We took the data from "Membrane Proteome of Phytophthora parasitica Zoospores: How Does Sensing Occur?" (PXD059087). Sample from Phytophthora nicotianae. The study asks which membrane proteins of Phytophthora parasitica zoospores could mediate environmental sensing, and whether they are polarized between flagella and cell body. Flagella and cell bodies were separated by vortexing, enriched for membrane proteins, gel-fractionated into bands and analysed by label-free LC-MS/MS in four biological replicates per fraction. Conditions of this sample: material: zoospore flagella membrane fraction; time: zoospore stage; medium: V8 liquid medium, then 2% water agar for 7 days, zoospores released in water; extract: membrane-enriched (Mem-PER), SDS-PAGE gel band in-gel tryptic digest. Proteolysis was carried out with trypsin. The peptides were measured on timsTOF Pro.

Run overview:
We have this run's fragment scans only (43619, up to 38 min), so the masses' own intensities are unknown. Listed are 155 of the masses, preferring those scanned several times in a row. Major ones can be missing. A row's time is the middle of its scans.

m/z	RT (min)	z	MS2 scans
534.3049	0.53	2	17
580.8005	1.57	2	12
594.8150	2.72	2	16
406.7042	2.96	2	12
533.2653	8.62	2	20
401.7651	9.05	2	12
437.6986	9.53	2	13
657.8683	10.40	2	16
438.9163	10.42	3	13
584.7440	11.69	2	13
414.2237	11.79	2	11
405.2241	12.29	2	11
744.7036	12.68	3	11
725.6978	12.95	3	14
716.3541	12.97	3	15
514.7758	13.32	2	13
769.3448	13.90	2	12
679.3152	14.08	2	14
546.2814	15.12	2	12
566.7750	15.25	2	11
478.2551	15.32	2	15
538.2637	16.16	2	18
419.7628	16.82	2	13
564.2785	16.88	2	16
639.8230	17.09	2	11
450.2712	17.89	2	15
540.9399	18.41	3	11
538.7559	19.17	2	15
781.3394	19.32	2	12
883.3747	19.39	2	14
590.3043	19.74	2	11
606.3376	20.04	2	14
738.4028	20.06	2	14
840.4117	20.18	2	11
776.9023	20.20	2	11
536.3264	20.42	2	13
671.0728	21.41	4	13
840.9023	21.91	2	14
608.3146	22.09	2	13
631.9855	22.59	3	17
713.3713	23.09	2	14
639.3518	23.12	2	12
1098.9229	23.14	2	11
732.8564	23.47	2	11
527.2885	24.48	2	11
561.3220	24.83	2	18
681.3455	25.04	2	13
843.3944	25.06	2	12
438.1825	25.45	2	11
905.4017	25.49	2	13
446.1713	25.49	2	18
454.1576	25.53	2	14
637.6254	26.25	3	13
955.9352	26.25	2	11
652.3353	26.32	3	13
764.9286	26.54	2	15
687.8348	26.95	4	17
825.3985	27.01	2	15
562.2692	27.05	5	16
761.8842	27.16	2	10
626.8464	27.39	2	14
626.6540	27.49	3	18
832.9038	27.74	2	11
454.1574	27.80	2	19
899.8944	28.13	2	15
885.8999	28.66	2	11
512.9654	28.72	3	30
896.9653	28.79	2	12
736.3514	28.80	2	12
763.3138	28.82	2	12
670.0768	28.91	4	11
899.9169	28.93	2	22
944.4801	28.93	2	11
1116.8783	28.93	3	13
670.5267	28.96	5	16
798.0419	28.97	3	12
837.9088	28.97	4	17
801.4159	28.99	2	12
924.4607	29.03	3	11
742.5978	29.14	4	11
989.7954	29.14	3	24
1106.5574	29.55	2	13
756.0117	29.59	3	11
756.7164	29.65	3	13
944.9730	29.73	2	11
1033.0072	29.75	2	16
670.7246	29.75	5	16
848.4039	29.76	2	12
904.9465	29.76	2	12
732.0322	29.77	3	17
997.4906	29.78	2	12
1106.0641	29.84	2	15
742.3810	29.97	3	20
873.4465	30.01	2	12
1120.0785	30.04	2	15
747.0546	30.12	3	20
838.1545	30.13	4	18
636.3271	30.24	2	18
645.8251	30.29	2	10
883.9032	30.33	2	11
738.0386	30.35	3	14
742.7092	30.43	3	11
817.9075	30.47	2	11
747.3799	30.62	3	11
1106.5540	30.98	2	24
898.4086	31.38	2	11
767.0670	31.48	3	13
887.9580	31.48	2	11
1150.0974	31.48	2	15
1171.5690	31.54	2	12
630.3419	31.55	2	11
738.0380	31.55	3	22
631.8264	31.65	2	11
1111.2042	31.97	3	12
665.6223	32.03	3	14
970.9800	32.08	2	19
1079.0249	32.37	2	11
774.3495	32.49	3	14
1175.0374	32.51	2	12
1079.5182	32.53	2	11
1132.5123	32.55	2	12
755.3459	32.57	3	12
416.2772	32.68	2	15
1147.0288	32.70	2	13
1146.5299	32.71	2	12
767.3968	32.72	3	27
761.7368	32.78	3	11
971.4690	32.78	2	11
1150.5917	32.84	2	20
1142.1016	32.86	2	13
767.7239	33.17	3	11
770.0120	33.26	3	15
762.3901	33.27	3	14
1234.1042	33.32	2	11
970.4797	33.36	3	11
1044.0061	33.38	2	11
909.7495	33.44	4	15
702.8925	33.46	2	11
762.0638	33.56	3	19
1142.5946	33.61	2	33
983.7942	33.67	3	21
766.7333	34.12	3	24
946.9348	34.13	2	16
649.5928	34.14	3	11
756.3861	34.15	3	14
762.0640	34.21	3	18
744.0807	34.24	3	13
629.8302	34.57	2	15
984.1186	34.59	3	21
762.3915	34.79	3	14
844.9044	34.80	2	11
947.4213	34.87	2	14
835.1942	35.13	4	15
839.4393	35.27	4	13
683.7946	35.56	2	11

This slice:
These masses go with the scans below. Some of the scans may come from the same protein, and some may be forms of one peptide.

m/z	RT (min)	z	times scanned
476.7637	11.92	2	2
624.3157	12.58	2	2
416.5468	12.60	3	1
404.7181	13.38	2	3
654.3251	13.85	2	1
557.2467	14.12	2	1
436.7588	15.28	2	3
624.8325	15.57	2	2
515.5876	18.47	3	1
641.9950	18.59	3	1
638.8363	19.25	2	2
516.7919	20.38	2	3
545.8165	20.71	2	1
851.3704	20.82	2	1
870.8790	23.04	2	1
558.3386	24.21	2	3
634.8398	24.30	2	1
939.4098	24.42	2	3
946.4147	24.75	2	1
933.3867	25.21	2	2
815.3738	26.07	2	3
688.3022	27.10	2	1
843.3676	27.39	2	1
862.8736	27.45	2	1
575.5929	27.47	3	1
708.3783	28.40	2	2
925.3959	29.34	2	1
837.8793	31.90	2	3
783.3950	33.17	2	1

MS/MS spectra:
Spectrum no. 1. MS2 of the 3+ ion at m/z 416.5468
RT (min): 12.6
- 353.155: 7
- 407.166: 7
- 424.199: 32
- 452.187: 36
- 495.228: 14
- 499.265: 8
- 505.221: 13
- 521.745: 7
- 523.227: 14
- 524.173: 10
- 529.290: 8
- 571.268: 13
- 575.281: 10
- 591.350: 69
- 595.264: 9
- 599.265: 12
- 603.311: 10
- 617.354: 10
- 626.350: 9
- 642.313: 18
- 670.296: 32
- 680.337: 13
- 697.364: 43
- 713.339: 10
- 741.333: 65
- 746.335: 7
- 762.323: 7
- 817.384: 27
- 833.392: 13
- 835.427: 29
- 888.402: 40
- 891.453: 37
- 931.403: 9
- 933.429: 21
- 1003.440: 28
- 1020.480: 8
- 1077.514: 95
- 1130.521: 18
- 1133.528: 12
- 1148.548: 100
Candidate: VAGEGHAFAFNK 0.90
Source protein: dolichyl-diphosphooligosaccharide--protein glycotransferase (L916_03922, W2JKP0)
What each peak is: 1148.55: y11, 1077.51: y10, 697.36: y6, 891.45: y8, 817.38: y7-NH3, 1130.52: y11-H2O, 680.34: y6-NH3, 1020.48: y9

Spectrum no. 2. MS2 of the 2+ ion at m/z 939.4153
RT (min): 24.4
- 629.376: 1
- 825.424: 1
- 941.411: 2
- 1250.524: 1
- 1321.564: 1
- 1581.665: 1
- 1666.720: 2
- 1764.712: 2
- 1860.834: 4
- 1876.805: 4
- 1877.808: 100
Candidate: LPVSEADLDGNDEGC(+57.02)MR 0.60
Source protein: dolichyl-diphosphooligosaccharide--protein glycotransferase (L916_03922, W2JKP0), if the peptide is right
What each peak is: 1877.81: precursor, 1764.71: y16, 825.42: b8

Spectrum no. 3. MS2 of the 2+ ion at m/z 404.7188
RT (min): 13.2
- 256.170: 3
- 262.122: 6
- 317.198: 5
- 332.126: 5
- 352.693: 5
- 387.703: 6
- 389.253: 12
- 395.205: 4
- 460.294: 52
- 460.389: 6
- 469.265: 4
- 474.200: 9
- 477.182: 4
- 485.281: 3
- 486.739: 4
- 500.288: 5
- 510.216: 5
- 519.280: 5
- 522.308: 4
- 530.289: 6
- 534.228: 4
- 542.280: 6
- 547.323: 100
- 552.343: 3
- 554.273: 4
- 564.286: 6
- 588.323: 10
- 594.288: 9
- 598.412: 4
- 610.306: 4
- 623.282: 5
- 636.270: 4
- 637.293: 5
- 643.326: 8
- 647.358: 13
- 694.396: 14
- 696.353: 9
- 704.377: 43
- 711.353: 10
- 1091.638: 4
Candidate: NFSALTR 0.98
Source protein: malate dehydrogenase (AM587_10007696, W2NFM1)
What each peak is: 547.32: y5, 460.29: y4, 694.40: y6, 389.25: y3, 262.12: b2, 332.13: b3-NH3

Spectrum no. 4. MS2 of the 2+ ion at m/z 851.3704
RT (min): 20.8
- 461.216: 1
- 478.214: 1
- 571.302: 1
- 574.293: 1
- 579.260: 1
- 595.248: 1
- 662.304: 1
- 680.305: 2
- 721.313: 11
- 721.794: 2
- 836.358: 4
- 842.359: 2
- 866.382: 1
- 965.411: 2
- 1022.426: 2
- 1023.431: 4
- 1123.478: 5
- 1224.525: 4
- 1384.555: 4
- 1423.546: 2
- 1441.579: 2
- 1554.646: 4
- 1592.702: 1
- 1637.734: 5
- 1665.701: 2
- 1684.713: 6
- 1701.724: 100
Candidate: FLGC(+57.02)TTGEDM(+15.99)LGNDR 0.99
Source protein: dolichyl-diphosphooligosaccharide--protein glycotransferase (L916_03922, W2JKP0)
What each peak is: 1701.72: precursor, 1123.48: y10, 1554.65: y14, 836.36: y7, 1384.56: y12, 1224.53: y11, 965.41: y8, 1441.58: y13, 680.31: b6, 1022.43: y9, 842.36: precursor-H2O^2, 1423.55: y13-H2O, 866.38: b8, 478.21: b4, 461.22: y4, 662.30: b6-H2O, 579.26: b5, 574.29: y5

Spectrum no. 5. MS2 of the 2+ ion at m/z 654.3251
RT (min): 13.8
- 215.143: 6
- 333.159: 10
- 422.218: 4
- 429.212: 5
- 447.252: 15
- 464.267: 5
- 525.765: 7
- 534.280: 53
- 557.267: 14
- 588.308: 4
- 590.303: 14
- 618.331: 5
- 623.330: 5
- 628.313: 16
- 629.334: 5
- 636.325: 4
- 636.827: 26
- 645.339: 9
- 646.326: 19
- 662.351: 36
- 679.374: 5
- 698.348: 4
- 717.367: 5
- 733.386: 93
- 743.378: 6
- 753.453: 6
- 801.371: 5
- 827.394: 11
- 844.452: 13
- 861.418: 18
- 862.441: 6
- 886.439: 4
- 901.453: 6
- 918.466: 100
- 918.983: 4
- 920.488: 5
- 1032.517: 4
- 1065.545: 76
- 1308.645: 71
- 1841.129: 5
Candidate: ELFGQAQSAQTK 0.90
Source protein: Proteasome assembly chaperone 3 (AM587_10017380, W2H8J6)
What each peak is: 918.47: y9, 733.39: y7, 1065.55: y10, 534.28: y5, 662.35: y6, 646.33: b6, 861.42: b8, 628.31: b6-H2O, 447.25: y4, 557.27: b5-H2O, 333.16: int(FGQ), 645.34: precursor-H2O^2, 215.14: a2, 901.45: y9-NH3, 429.21: b4-H2O, 618.33: a6, 422.22: y8-H2O^2

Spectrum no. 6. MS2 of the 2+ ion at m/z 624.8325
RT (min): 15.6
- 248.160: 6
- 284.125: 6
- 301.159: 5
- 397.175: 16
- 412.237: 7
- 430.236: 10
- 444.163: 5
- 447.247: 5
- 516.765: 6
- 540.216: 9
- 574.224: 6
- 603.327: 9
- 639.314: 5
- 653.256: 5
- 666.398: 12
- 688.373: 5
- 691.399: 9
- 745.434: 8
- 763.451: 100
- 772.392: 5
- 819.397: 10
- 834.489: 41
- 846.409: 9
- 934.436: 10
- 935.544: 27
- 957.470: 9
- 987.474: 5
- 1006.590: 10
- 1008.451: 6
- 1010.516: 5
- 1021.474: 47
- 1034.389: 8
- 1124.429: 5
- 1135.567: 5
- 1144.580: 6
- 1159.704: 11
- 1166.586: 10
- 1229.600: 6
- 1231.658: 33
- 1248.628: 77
Candidate: (+42.01)-AEATAPPALHTK 0.90
Source protein: Proteasome assembly chaperone 3 (AM587_10017380, W2H8J6)
What each peak is: 763.45: y7, 834.49: y8, 935.54: y9, 397.18: b4-H2O, 666.40: y6, 745.43: y7-H2O, 248.16: y2

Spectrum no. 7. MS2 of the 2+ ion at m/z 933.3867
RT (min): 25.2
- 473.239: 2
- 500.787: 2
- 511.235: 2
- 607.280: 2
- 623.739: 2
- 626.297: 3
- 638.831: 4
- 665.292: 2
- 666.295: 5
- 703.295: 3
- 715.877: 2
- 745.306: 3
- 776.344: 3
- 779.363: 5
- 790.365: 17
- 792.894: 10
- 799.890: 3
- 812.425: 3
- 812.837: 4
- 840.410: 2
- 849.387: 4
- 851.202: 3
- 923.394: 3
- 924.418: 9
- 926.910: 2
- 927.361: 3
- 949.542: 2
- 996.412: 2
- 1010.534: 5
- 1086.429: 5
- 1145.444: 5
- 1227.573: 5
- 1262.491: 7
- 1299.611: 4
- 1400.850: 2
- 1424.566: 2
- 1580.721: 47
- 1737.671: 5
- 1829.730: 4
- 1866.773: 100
Candidate: ELAEYDFAM(+15.99)DC(+57.02)TGEAK 0.90
Source protein: Enoyl reductase (ER) domain-containing protein (L914_00846, W2HMB4)
What each peak is: 1145.44: y10, 1086.43: b9, 927.36: y8, 703.30: b6-H2O, 665.29: y6

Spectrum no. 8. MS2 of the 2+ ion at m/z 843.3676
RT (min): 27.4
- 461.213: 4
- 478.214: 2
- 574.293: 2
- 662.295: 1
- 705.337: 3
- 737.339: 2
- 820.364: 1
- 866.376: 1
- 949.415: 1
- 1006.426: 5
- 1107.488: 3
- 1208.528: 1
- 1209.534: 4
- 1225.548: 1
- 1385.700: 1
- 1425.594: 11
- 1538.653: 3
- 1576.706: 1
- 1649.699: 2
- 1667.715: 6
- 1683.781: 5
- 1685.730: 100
Compared with scan 4, this peptide measures about 16.01 Da lighter. Recurring here: that scan's b4, b8, y4 and y5. Shifted by that mass: scan 4's y7 to 820.36, y8 to 949.42, y9 to 1006.43, y10 to 1107.49, y11 to 1208.53.
Candidate: FLGC(+57.02)TTGEDMLGNDR 0.99
Source protein: dolichyl-diphosphooligosaccharide--protein glycotransferase (L916_03922, W2JKP0)
What each peak is: 1685.73: precursor, 1425.59: y13, 1006.43: y9, 461.21: y4, 1107.49: y10, 705.34: y6, 1538.65: y14, 574.29: y5, 737.34: b7, 478.21: b4, 662.30: b6-H2O, 1225.55: b11, 866.38: b8, 820.36: y7, 1208.53: y11, 949.42: y8

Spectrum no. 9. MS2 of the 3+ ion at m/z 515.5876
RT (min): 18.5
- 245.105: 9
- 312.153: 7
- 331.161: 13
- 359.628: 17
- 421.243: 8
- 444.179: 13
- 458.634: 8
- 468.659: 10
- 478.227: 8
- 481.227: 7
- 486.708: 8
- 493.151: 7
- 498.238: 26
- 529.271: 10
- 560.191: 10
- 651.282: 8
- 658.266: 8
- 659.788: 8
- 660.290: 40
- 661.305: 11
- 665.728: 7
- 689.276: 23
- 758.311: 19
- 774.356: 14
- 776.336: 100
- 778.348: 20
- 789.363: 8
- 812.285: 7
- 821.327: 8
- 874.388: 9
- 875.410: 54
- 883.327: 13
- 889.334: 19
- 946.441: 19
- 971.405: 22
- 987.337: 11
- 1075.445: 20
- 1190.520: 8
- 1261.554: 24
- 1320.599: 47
Candidate: LLGADEAVDYGHER 0.99
Source protein: Enoyl reductase (ER) domain-containing protein (L914_00846, W2HMB4)
What each peak is: 776.34: y6, 875.41: y7, 498.24: y4, 1261.55: y11, 758.31: y6-H2O, 946.44: y8, 331.16: y5^2, 661.31: y5, 651.28: y12-NH3^2, 1190.52: y10, 659.79: y12^2

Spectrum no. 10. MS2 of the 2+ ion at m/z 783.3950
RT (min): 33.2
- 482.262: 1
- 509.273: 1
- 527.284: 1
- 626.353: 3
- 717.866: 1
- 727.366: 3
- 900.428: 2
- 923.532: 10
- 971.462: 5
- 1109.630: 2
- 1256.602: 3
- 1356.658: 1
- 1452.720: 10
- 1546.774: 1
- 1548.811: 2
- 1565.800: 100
Candidate: LPVGDLATQYFADR 0.90
Source protein: T-complex protein 1 subunit eta (L917_05878, W2LJ79)
What each peak is: 1565.80: precursor, 1452.72: y13, 971.46: y8, 1256.60: y11, 900.43: y7, 482.26: b5, 717.87: y13-H2O^2

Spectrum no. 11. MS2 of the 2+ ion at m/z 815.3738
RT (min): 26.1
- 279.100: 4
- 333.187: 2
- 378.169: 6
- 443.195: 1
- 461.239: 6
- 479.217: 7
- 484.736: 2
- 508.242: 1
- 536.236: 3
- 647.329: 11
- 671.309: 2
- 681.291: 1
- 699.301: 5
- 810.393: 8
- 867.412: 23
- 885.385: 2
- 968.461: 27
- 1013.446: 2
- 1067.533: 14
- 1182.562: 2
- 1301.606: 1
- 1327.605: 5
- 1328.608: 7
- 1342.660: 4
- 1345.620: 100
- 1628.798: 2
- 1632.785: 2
Candidate: unassigned

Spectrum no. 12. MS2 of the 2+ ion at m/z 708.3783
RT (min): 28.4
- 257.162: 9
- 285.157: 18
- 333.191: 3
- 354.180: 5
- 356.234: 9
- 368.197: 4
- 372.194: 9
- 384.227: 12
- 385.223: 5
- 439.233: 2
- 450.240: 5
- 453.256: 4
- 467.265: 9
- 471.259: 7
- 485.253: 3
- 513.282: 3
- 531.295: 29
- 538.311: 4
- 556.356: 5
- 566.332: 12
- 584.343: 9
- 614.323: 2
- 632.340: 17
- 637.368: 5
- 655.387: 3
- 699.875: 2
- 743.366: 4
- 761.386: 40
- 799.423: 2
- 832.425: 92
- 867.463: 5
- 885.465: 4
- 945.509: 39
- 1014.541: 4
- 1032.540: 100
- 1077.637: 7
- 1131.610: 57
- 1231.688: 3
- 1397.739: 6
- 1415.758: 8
Candidate: GGAVVSIAETPTWK 0.99
Source protein: Enoyl reductase (ER) domain-containing protein (L914_00846, W2HMB4)
What each peak is: 1032.54: y9, 832.43: y7, 1131.61: y10, 761.39: y6, 945.51: y8, 531.30: y4, 285.16: b4, 632.34: y5, 384.23: b5, 566.33: b7-H2O, 356.23: a5, 584.34: b7, 257.16: a4, 1415.76: precursor, 471.26: b6, 637.37: b8-H2O, 867.46: b10-H2O, 885.47: b10, 513.28: y4-H2O, 333.19: y2, 655.39: b8, 699.88: precursor-NH3^2

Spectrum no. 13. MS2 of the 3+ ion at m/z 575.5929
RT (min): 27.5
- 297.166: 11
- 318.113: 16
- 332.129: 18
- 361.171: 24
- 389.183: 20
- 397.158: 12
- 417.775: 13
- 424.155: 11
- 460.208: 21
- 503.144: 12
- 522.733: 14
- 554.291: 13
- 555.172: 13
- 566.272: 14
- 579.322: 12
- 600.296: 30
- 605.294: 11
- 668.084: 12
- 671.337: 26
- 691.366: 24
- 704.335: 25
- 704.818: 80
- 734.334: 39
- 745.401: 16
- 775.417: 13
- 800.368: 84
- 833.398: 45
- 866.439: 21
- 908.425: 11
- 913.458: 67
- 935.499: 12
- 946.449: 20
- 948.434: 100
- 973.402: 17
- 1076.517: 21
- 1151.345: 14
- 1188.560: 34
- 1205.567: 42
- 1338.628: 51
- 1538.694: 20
Candidate: ADMAMEYLEAGHAMGK 0.99
Source protein: Enoyl reductase (ER) domain-containing protein (L914_00846, W2HMB4)
What each peak is: 800.37: y8, 913.46: y9, 1205.57: y11, 600.30: y6, 671.34: y7, 704.34: y13^2, 1076.52: y10, 1538.69: y14, 389.18: y4-NH3, 332.13: int(AME), 318.11: b3, 424.16: int(MEY)

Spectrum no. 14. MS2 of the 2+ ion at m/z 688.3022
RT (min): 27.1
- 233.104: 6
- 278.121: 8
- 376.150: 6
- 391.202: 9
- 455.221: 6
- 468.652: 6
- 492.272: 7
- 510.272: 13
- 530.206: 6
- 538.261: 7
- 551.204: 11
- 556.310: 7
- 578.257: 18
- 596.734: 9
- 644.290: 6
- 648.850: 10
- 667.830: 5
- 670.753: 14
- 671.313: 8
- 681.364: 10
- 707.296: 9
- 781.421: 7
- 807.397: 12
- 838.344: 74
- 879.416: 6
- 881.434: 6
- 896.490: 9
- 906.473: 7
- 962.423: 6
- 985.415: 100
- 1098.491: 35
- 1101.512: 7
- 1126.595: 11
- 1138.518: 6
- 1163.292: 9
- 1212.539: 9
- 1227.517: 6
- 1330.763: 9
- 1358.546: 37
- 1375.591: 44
Candidate: YNIFMEC(+57.02)AEAK 0.99
Source protein: T-complex protein 1 subunit eta (L917_05878, W2LJ79)
What each peak is: 985.42: y8, 838.34: y7, 1375.59: precursor, 1098.49: y9, 578.26: y5, 510.27: a4, 391.20: b3, 707.30: y6, 1212.54: y10, 538.26: b4

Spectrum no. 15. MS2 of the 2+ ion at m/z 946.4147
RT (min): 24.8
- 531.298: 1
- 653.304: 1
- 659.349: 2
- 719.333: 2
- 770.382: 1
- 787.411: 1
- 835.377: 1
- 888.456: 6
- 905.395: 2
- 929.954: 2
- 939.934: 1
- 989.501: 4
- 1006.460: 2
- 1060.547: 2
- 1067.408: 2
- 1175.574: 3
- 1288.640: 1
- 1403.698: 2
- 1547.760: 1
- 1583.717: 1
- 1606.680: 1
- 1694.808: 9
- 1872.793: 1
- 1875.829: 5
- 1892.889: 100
Candidate: LPVSEADLDGNDEGC(+71.04)MR 0.30
Source protein: dolichyl-diphosphooligosaccharide--protein glycotransferase (L916_03922, W2JKP0), if the peptide is right
What each peak is: 1067.41: y9

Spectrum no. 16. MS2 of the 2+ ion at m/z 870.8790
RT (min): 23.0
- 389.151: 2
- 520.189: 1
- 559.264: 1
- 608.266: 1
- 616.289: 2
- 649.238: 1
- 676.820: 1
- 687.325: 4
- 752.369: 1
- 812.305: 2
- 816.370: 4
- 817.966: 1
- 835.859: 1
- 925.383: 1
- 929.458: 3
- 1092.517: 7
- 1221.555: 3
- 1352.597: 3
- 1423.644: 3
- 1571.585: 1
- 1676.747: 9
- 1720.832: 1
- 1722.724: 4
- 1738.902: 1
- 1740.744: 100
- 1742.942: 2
Against scan 13, this peptide measures about 15.99 Da heavier. Moved by the same mass: that scan's y6 to 616.29, y7 to 687.33, y8 to 816.37, y9 to 929.46, y10 to 1092.52.
Candidate: ADMAMEYLEAGHAM(+15.99)GK 0.99
Source protein: Enoyl reductase (ER) domain-containing protein (L914_00846, W2HMB4)
What each peak is: 1740.74: precursor, 1092.52: y10, 687.33: y7, 816.37: y8, 929.46: y9, 1221.56: y11, 1423.64: y13, 1352.60: y12, 812.31: b7, 616.29: y6, 389.15: b4, 649.24: b6, 752.37: y8-CH4SO, 520.19: b5, 559.26: y5, 925.38: b8

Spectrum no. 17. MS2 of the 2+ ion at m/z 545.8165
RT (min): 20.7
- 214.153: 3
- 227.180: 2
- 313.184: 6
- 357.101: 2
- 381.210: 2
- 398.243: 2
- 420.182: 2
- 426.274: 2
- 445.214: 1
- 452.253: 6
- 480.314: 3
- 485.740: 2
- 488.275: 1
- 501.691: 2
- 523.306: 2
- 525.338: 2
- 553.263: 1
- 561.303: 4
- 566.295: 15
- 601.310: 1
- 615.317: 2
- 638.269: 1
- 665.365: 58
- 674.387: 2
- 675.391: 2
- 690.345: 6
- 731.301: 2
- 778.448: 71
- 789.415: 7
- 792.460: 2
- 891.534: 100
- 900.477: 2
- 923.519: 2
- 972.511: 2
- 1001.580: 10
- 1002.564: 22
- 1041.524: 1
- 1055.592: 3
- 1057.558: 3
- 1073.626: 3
Candidate: AQLLVNAYAK 0.99
Source protein: T-complex protein 1 subunit eta (L917_05878, W2LJ79)
What each peak is: 891.53: y8, 778.45: y7, 665.37: y6, 1002.56: y9-NH3, 566.30: y5, 452.25: y4, 313.18: b3, 525.34: b5, 426.27: b4, 398.24: int(LVNA), 381.21: y3

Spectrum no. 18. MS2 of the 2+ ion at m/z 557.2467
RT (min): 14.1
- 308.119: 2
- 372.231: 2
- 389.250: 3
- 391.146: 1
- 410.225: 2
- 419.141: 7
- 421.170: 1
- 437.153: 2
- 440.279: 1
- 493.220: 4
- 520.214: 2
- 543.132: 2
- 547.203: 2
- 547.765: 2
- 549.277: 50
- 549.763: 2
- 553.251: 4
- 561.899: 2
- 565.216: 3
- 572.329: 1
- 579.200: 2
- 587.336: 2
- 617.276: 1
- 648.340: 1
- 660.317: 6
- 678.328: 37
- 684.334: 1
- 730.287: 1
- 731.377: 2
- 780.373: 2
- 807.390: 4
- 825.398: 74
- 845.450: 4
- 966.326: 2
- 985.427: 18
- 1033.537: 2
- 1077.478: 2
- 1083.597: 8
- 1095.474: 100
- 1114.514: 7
Candidate: QC(+57.02)FEC(+57.02)ITR 0.99
Source protein: Enoyl reductase (ER) domain-containing protein (L914_00846, W2HMB4)
What each peak is: 825.40: y6, 549.28: y4, 678.33: y5, 985.43: y7, 419.14: b3-NH3, 660.32: y5-H2O, 807.39: y6-H2O, 493.22: y7^2, 389.25: y3, 565.22: b4, 437.15: int(C(+57.02)FE), 547.20: b4-H2O, 372.23: y3-NH3

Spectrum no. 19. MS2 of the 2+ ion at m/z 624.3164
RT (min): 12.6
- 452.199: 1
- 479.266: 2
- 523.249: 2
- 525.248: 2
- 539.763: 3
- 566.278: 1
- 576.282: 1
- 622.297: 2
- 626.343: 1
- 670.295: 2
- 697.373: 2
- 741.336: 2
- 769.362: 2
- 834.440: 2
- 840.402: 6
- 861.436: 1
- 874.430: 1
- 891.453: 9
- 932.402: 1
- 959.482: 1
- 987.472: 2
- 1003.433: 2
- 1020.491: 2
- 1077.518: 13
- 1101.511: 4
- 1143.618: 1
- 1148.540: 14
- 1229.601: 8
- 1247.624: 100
Same neutral mass as scan 1, in a different charge state and at about the same time. Shared peaks include that scan's y6, y8, y9, y10 and y11.
Candidate: VAGEGHAFAFNK 0.99
Source protein: dolichyl-diphosphooligosaccharide--protein glycotransferase (L916_03922, W2JKP0)
What each peak is: 1247.62: precursor, 1148.54: y11, 1077.52: y10, 891.45: y8, 840.40: b9, 1101.51: b11, 622.30: b7, 769.36: b8, 987.47: b10, 1020.49: y9, 834.44: y7, 697.37: y6, 479.27: y4, 959.48: a10, 874.43: y8-NH3

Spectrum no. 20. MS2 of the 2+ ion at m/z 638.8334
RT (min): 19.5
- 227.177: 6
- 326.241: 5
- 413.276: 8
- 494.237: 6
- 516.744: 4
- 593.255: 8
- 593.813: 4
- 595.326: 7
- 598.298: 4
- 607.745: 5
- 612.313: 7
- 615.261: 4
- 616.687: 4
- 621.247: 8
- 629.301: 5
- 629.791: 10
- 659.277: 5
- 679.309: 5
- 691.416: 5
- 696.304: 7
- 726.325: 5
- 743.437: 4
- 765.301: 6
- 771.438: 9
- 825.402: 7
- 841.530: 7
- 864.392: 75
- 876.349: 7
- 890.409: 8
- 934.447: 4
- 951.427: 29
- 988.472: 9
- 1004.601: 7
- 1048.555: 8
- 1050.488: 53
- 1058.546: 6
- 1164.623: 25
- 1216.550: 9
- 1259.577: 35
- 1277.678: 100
Candidate: ILVSPASDTSMR 0.90
Source protein: Twitchin (AM587_10015214, A0A0W8D3X8)
What each peak is: 864.39: y8, 1050.49: y10, 951.43: y9, 413.28: b4, 696.30: y6, 494.24: y4, 227.18: b2, 326.24: b3, 516.74: y10-H2O^2

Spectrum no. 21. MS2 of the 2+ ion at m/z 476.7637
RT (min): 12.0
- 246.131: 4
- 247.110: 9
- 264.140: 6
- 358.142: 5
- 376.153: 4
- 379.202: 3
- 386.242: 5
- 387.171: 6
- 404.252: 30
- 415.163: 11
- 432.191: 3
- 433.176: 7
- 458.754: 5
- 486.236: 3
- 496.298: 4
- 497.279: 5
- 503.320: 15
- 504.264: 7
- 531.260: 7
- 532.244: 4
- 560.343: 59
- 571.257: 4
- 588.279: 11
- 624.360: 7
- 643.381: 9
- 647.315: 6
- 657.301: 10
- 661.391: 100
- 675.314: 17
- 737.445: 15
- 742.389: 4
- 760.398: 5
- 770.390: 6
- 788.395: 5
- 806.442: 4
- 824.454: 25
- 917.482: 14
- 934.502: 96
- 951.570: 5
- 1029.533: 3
Candidate: QYTGVGSLK 0.99
Source protein: 40S ribosomal protein S19-1 (AM587_10011173, A0A0W8BY81)
What each peak is: 661.39: y7, 560.34: y6, 404.25: y4, 824.45: y8, 675.31: b7-H2O, 503.32: y5, 588.28: b6-H2O, 643.38: y7-H2O, 531.26: b5-H2O, 433.18: b4-NH3, 788.40: b8-H2O, 386.24: y4-H2O, 532.24: b5-NH3, 376.15: b3-NH3, 806.44: y8-H2O, 432.19: b4-H2O

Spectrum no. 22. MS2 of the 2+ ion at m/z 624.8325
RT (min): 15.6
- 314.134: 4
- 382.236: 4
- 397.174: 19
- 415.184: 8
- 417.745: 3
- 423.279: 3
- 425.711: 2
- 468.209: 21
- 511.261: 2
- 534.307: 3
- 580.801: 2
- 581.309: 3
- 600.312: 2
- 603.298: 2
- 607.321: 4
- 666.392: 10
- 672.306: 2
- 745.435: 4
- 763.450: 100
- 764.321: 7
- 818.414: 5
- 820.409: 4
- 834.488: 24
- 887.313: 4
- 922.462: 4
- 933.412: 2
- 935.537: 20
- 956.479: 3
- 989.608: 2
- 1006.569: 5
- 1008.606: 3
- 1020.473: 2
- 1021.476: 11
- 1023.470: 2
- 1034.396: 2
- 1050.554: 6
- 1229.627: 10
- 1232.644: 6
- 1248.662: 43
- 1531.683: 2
The same precursor as scan 6 and at about the same time. Shared peaks include scan 6's y6, y7, y8 and y9.
Candidate: (+42.01)-AEATAPPALHTK 0.90
Source protein: Proteasome assembly chaperone 3 (AM587_10017380, W2H8J6)
What each peak is: 763.45: y7, 1248.66: precursor, 834.49: y8, 468.21: b5-H2O, 935.54: y9, 397.17: b4-H2O, 666.39: y6, 415.18: b4, 1006.57: y10, 745.44: y7-H2O, 314.13: b3, 417.75: y8^2

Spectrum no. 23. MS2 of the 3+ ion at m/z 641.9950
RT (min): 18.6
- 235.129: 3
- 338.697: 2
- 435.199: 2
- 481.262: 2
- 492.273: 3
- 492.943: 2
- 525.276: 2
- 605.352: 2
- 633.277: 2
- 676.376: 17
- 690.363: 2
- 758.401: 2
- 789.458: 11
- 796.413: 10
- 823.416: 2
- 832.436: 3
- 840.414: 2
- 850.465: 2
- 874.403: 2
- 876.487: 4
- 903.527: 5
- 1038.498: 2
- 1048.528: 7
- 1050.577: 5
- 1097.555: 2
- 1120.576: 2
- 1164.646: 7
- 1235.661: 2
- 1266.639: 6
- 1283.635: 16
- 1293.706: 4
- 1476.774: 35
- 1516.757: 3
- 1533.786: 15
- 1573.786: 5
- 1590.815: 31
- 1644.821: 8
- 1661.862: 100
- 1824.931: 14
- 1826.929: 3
Candidate: VYAGGPSGANFNLALHHAK 0.90
Source protein: dolichyl-diphosphooligosaccharide--protein glycotransferase (L916_03922, W2JKP0)
What each peak is: 1661.86: y17, 1476.77: y14, 1590.82: y16, 676.38: y6, 1533.79: y15, 1824.93: y18, 789.46: y7, 1644.82: y17-NH3, 1164.65: y10, 903.53: y8, 1573.79: y16-NH3, 1050.58: y9, 492.27: y4, 1516.76: y15-NH3, 690.36: y13^2, 1235.66: y11, 605.35: y5, 874.40: b10, 758.40: y15-H2O^2, 338.70: y6^2

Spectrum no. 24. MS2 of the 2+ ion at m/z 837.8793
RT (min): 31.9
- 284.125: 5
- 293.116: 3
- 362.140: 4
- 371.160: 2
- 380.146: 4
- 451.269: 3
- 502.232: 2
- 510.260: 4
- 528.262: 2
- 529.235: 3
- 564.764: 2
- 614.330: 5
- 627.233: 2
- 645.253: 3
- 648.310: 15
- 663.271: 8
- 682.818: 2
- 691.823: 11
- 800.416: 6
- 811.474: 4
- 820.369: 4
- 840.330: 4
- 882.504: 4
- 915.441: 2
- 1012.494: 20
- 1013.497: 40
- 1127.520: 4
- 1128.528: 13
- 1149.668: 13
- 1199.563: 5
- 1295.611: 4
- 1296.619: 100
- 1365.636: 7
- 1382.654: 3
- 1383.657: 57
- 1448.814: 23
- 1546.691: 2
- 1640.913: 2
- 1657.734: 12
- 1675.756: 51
Candidate: EYSPADPDWYYIR 0.99
Source protein: 40S ribosomal protein S19-1 (AM587_10011173, A0A0W8BY81)
What each peak is: 1012.49: y7, 648.31: y10^2, 691.82: y11^2, 663.27: b6, 1365.64: y11-NH3, 800.42: y5, 284.13: int(PAD), 614.33: y4, 362.14: b3-H2O, 1127.52: y8, 1295.61: y10, 380.15: b3, 645.25: b6-H2O, 293.12: b2, 451.27: y3, 1382.65: y11, 371.16: int(SPAD), 682.82: y11-H2O^2, 915.44: y6

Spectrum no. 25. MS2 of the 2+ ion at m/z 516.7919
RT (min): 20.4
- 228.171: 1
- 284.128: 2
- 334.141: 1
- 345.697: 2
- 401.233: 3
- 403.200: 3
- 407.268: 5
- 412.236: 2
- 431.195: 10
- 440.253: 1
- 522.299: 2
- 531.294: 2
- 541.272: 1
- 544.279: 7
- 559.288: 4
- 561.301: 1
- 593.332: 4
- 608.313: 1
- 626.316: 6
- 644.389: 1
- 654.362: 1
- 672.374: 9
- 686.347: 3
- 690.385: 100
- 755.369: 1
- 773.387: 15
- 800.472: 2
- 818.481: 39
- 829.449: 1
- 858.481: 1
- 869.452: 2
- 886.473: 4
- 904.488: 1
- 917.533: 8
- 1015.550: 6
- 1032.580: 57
Candidate: DVKPADFIK 0.99
Source protein: 40S ribosomal protein S19-1 (AM587_10011173, A0A0W8BY81)
What each peak is: 690.39: y6, 1032.58: precursor, 818.48: y7, 773.39: b7, 431.20: int(PADF), 672.37: y6-H2O, 544.28: int(PADFI), 626.32: b6, 407.27: y3, 593.33: y5, 886.47: b8, 401.23: y7-NH3^2, 345.70: y6^2, 522.30: y4, 284.13: int(PAD), 800.47: y7-H2O, 869.45: b8-NH3, 755.37: b7-H2O, 858.48: a8, 440.25: b4, 334.14: int(ADF), 228.17: int(VK), 608.31: b6-H2O

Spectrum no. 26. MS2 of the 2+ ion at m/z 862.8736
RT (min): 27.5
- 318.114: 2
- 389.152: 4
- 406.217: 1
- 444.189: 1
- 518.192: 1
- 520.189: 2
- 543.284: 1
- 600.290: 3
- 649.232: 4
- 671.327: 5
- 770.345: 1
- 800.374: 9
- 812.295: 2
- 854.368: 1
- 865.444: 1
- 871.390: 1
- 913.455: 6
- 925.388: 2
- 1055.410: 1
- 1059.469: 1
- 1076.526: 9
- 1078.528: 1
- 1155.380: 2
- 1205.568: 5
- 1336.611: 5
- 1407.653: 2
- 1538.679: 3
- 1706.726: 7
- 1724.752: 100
The same neutral mass as scan 13, in a different charge state and at about the same time. Recurring here: scan 13's b3, y6, y7, y8, y9, y10, y11 and y14.
Candidate: ADMAMEYLEAGHAMGK 0.99
Source protein: Enoyl reductase (ER) domain-containing protein (L914_00846, W2HMB4)
What each peak is: 1724.75: precursor, 800.37: y8, 1076.53: y10, 913.46: y9, 1205.57: y11, 671.33: y7, 1336.61: y12, 649.23: b6, 389.15: b4, 600.29: y6, 1538.68: y14, 318.11: b3, 925.39: b8, 812.30: b7, 520.19: b5, 1407.65: y13, 406.22: y4, 854.37: precursor-NH3^2

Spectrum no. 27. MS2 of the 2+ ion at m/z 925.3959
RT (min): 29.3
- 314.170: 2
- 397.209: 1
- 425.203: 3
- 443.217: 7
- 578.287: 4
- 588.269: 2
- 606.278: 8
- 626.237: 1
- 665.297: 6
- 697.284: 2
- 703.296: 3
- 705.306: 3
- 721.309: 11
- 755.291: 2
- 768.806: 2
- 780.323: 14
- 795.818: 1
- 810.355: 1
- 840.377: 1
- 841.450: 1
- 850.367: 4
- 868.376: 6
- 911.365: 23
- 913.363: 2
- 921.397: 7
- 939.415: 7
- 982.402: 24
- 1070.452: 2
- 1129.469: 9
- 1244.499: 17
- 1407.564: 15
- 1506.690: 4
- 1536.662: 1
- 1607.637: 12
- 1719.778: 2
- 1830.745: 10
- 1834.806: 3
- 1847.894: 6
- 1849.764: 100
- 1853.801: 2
Compared with scan 7, this peptide measures about 15.98 Da lighter. The peaks in common include scan 7's y6. Moved by the same mass: scan 7's b9 to 1070.45, y8 to 911.37, y10 to 1129.47.
Candidate: ELAEYDFAMDC(+57.02)TGEAK 0.90
Source protein: Enoyl reductase (ER) domain-containing protein (L914_00846, W2HMB4)
What each peak is: 1849.76: precursor, 982.40: y9, 911.37: y8, 1244.50: y11, 1407.56: y12, 780.32: y7, 1607.64: y14, 721.31: b6, 1129.47: y10, 606.28: b5, 443.22: b4, 921.40: b8-H2O, 939.42: b8, 665.30: y6, 868.38: b7, 850.37: b7-H2O, 578.29: a5, 703.30: b6-H2O, 425.20: b4-H2O, 1070.45: b9, 588.27: b5-H2O, 768.81: y13^2, 314.17: b3, 795.82: y14-NH3^2, 840.38: a7

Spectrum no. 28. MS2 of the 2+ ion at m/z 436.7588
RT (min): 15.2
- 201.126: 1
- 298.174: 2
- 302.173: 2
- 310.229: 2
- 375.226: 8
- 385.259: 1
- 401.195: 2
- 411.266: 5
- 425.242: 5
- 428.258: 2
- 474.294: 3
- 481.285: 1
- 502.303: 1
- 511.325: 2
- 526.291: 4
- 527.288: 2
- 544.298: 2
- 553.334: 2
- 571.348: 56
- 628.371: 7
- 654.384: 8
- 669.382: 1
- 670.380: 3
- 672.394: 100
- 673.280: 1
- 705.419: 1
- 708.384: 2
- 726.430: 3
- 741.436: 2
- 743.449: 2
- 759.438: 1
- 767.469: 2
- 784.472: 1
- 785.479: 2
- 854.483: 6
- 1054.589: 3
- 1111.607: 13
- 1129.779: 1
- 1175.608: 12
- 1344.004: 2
Candidate: SITPVIDK 0.99
Source protein: Enoyl reductase (ER) domain-containing protein (L914_00846, W2HMB4)
What each peak is: 672.39: y6, 571.35: y5, 654.38: y6-H2O, 375.23: y3, 425.24: int(PVID), 474.29: y4, 553.33: y5-H2O, 785.48: y7, 302.17: b3, 767.47: y7-H2O, 201.13: b2

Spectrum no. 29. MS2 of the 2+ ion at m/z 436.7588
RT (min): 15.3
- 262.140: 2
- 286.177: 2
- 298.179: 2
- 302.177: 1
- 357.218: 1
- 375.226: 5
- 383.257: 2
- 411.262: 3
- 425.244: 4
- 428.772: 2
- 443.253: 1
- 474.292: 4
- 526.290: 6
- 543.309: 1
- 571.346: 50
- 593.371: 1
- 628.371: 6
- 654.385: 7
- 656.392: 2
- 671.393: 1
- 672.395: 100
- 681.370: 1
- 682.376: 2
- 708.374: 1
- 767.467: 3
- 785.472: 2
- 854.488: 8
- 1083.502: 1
Same precursor as scan 28 and at about the same time. The peaks in common include scan 28's b3, y3, y4, y5, y6 and y7.
Candidate: SITPVIDK 0.99
Source protein: Enoyl reductase (ER) domain-containing protein (L914_00846, W2HMB4)
What each peak is: 672.40: y6, 571.35: y5, 654.39: y6-H2O, 375.23: y3, 425.24: int(PVID), 474.29: y4, 767.47: y7-H2O, 411.26: int(ITPV), 262.14: y2, 298.18: int(TPV), 286.18: y5^2, 785.47: y7, 357.22: y3-H2O, 302.18: b3, 593.37: b6-H2O

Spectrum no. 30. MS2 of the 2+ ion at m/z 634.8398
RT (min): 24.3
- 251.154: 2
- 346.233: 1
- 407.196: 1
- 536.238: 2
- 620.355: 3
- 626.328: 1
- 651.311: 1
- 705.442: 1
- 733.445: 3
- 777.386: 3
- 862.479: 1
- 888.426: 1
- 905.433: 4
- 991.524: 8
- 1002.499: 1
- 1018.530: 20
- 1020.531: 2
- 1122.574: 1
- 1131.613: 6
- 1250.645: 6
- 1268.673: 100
Candidate: HILQQLEEMK 0.99
Source protein: 40S ribosomal protein S19-1 (AM587_10011173, A0A0W8BY81)
What each peak is: 1268.67: precursor, 1018.53: y8, 991.52: b8, 1131.61: y9, 905.43: y7, 733.45: b6, 777.39: y6, 620.36: b5, 536.24: y4, 251.15: b2, 1122.57: b9, 862.48: b7, 705.44: a6, 407.20: y3, 888.43: y7-NH3, 626.33: precursor-NH3^2

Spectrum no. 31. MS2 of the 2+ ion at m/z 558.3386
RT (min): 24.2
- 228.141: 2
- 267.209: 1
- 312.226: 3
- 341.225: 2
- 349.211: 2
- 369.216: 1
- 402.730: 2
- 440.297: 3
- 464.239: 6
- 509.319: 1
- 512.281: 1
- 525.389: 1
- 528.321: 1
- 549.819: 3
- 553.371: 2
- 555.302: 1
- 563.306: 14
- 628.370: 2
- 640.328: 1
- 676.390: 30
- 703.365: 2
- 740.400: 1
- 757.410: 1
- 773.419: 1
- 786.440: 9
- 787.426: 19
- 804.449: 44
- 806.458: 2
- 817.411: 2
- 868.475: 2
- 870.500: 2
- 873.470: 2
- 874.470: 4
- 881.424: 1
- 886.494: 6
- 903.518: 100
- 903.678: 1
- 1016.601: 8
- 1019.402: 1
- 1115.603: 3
Candidate: VIVQLVDTTK 0.99
Source protein: Enoyl reductase (ER) domain-containing protein (L914_00846, W2HMB4)
What each peak is: 903.52: y8, 804.45: y7, 676.39: y6, 787.43: y7-NH3, 563.31: y5, 786.44: y7-H2O, 1016.60: y9, 464.24: y4, 886.49: y8-NH3, 549.82: precursor-NH3^2, 312.23: b3, 553.37: b5, 402.73: y7^2, 349.21: y3

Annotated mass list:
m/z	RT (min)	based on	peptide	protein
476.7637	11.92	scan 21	QYTGVGSLK	40S ribosomal protein S19-1 (A0A0W8BY81)
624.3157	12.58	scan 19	VAGEGHAFAFNK	dolichyl-diphosphooligosaccharide--protein glycotransferase (W2JKP0)
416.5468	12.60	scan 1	VAGEGHAFAFNK	dolichyl-diphosphooligosaccharide--protein glycotransferase (W2JKP0)
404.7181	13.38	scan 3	NFSALTR	malate dehydrogenase (W2NFM1)
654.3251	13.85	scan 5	ELFGQAQSAQTK	Proteasome assembly chaperone 3 (W2H8J6)
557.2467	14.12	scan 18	QC(+57.02)FEC(+57.02)ITR	Enoyl reductase (ER) domain-containing protein (W2HMB4)
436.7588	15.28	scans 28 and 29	SITPVIDK	Enoyl reductase (ER) domain-containing protein (W2HMB4)
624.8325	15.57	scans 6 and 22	(+42.01)-AEATAPPALHTK	Proteasome assembly chaperone 3 (W2H8J6)
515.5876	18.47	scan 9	LLGADEAVDYGHER	Enoyl reductase (ER) domain-containing protein (W2HMB4)
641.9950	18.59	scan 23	VYAGGPSGANFNLALHHAK	dolichyl-diphosphooligosaccharide--protein glycotransferase (W2JKP0)
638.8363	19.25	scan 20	ILVSPASDTSMR	Twitchin (A0A0W8D3X8)
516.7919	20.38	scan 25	DVKPADFIK	40S ribosomal protein S19-1 (A0A0W8BY81)
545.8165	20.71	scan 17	AQLLVNAYAK	T-complex protein 1 subunit eta (W2LJ79)
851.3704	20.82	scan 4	FLGC(+57.02)TTGEDM(+15.99)LGNDR	dolichyl-diphosphooligosaccharide--protein glycotransferase (W2JKP0)
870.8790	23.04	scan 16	ADMAMEYLEAGHAM(+15.99)GK	Enoyl reductase (ER) domain-containing protein (W2HMB4)
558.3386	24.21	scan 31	VIVQLVDTTK	Enoyl reductase (ER) domain-containing protein (W2HMB4)
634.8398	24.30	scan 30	HILQQLEEMK	40S ribosomal protein S19-1 (A0A0W8BY81)
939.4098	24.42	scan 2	LPVSEADLDGNDEGC(+57.02)MR (uncertain)	dolichyl-diphosphooligosaccharide--protein glycotransferase (W2JKP0), if the peptide is right
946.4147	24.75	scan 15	LPVSEADLDGNDEGC(+71.04)MR (only a guess)	dolichyl-diphosphooligosaccharide--protein glycotransferase (W2JKP0), if the peptide is right
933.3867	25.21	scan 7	ELAEYDFAM(+15.99)DC(+57.02)TGEAK	Enoyl reductase (ER) domain-containing protein (W2HMB4)
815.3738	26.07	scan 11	no label	-
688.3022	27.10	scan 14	YNIFMEC(+57.02)AEAK	T-complex protein 1 subunit eta (W2LJ79)
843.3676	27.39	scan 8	FLGC(+57.02)TTGEDMLGNDR	dolichyl-diphosphooligosaccharide--protein glycotransferase (W2JKP0)
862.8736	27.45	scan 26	ADMAMEYLEAGHAMGK	Enoyl reductase (ER) domain-containing protein (W2HMB4)
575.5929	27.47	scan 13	ADMAMEYLEAGHAMGK	Enoyl reductase (ER) domain-containing protein (W2HMB4)
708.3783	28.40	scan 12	GGAVVSIAETPTWK	Enoyl reductase (ER) domain-containing protein (W2HMB4)
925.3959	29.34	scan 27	ELAEYDFAMDC(+57.02)TGEAK	Enoyl reductase (ER) domain-containing protein (W2HMB4)
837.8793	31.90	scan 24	EYSPADPDWYYIR	40S ribosomal protein S19-1 (A0A0W8BY81)
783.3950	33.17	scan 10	LPVGDLATQYFADR	T-complex protein 1 subunit eta (W2LJ79)

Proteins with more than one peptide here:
- Scans 1, 4, 8, 19 and 23: 3 peptides of dolichyl-diphosphooligosaccharide--protein glycotransferase (L916_03922, W2JKP0). These scans cover residues 770-803 and 815-826 of its 885 residues. Scans 2 and 15 may belong here too.
- Scans 5, 6 and 22: 2 peptides of Proteasome assembly chaperone 3 (AM587_10017380, W2H8J6). These scans cover residues 2-13 and 119-130 of its 131 residues.
- Scans 7, 9, 12, 13, 16, 18, 26, 27, 28, 29 and 31: 7 peptides of Enoyl reductase (ER) domain-containing protein (L914_00846, W2HMB4). These scans cover residues 188-201, 205-242, 303-310 and 317-342 of its 344 residues.
- Scans 10, 14 and 17: 3 peptides of T-complex protein 1 subunit eta (L917_05878, W2LJ79). These scans cover residues 295-308, 360-370 and 433-442 of its 580 residues.
- Scans 21, 24, 25 and 30: 4 peptides of 40S ribosomal protein S19-1 (AM587_10011173, A0A0W8BY81). These scans cover residues 17-25, 53-65, 77-85 and 111-120 of its 154 residues.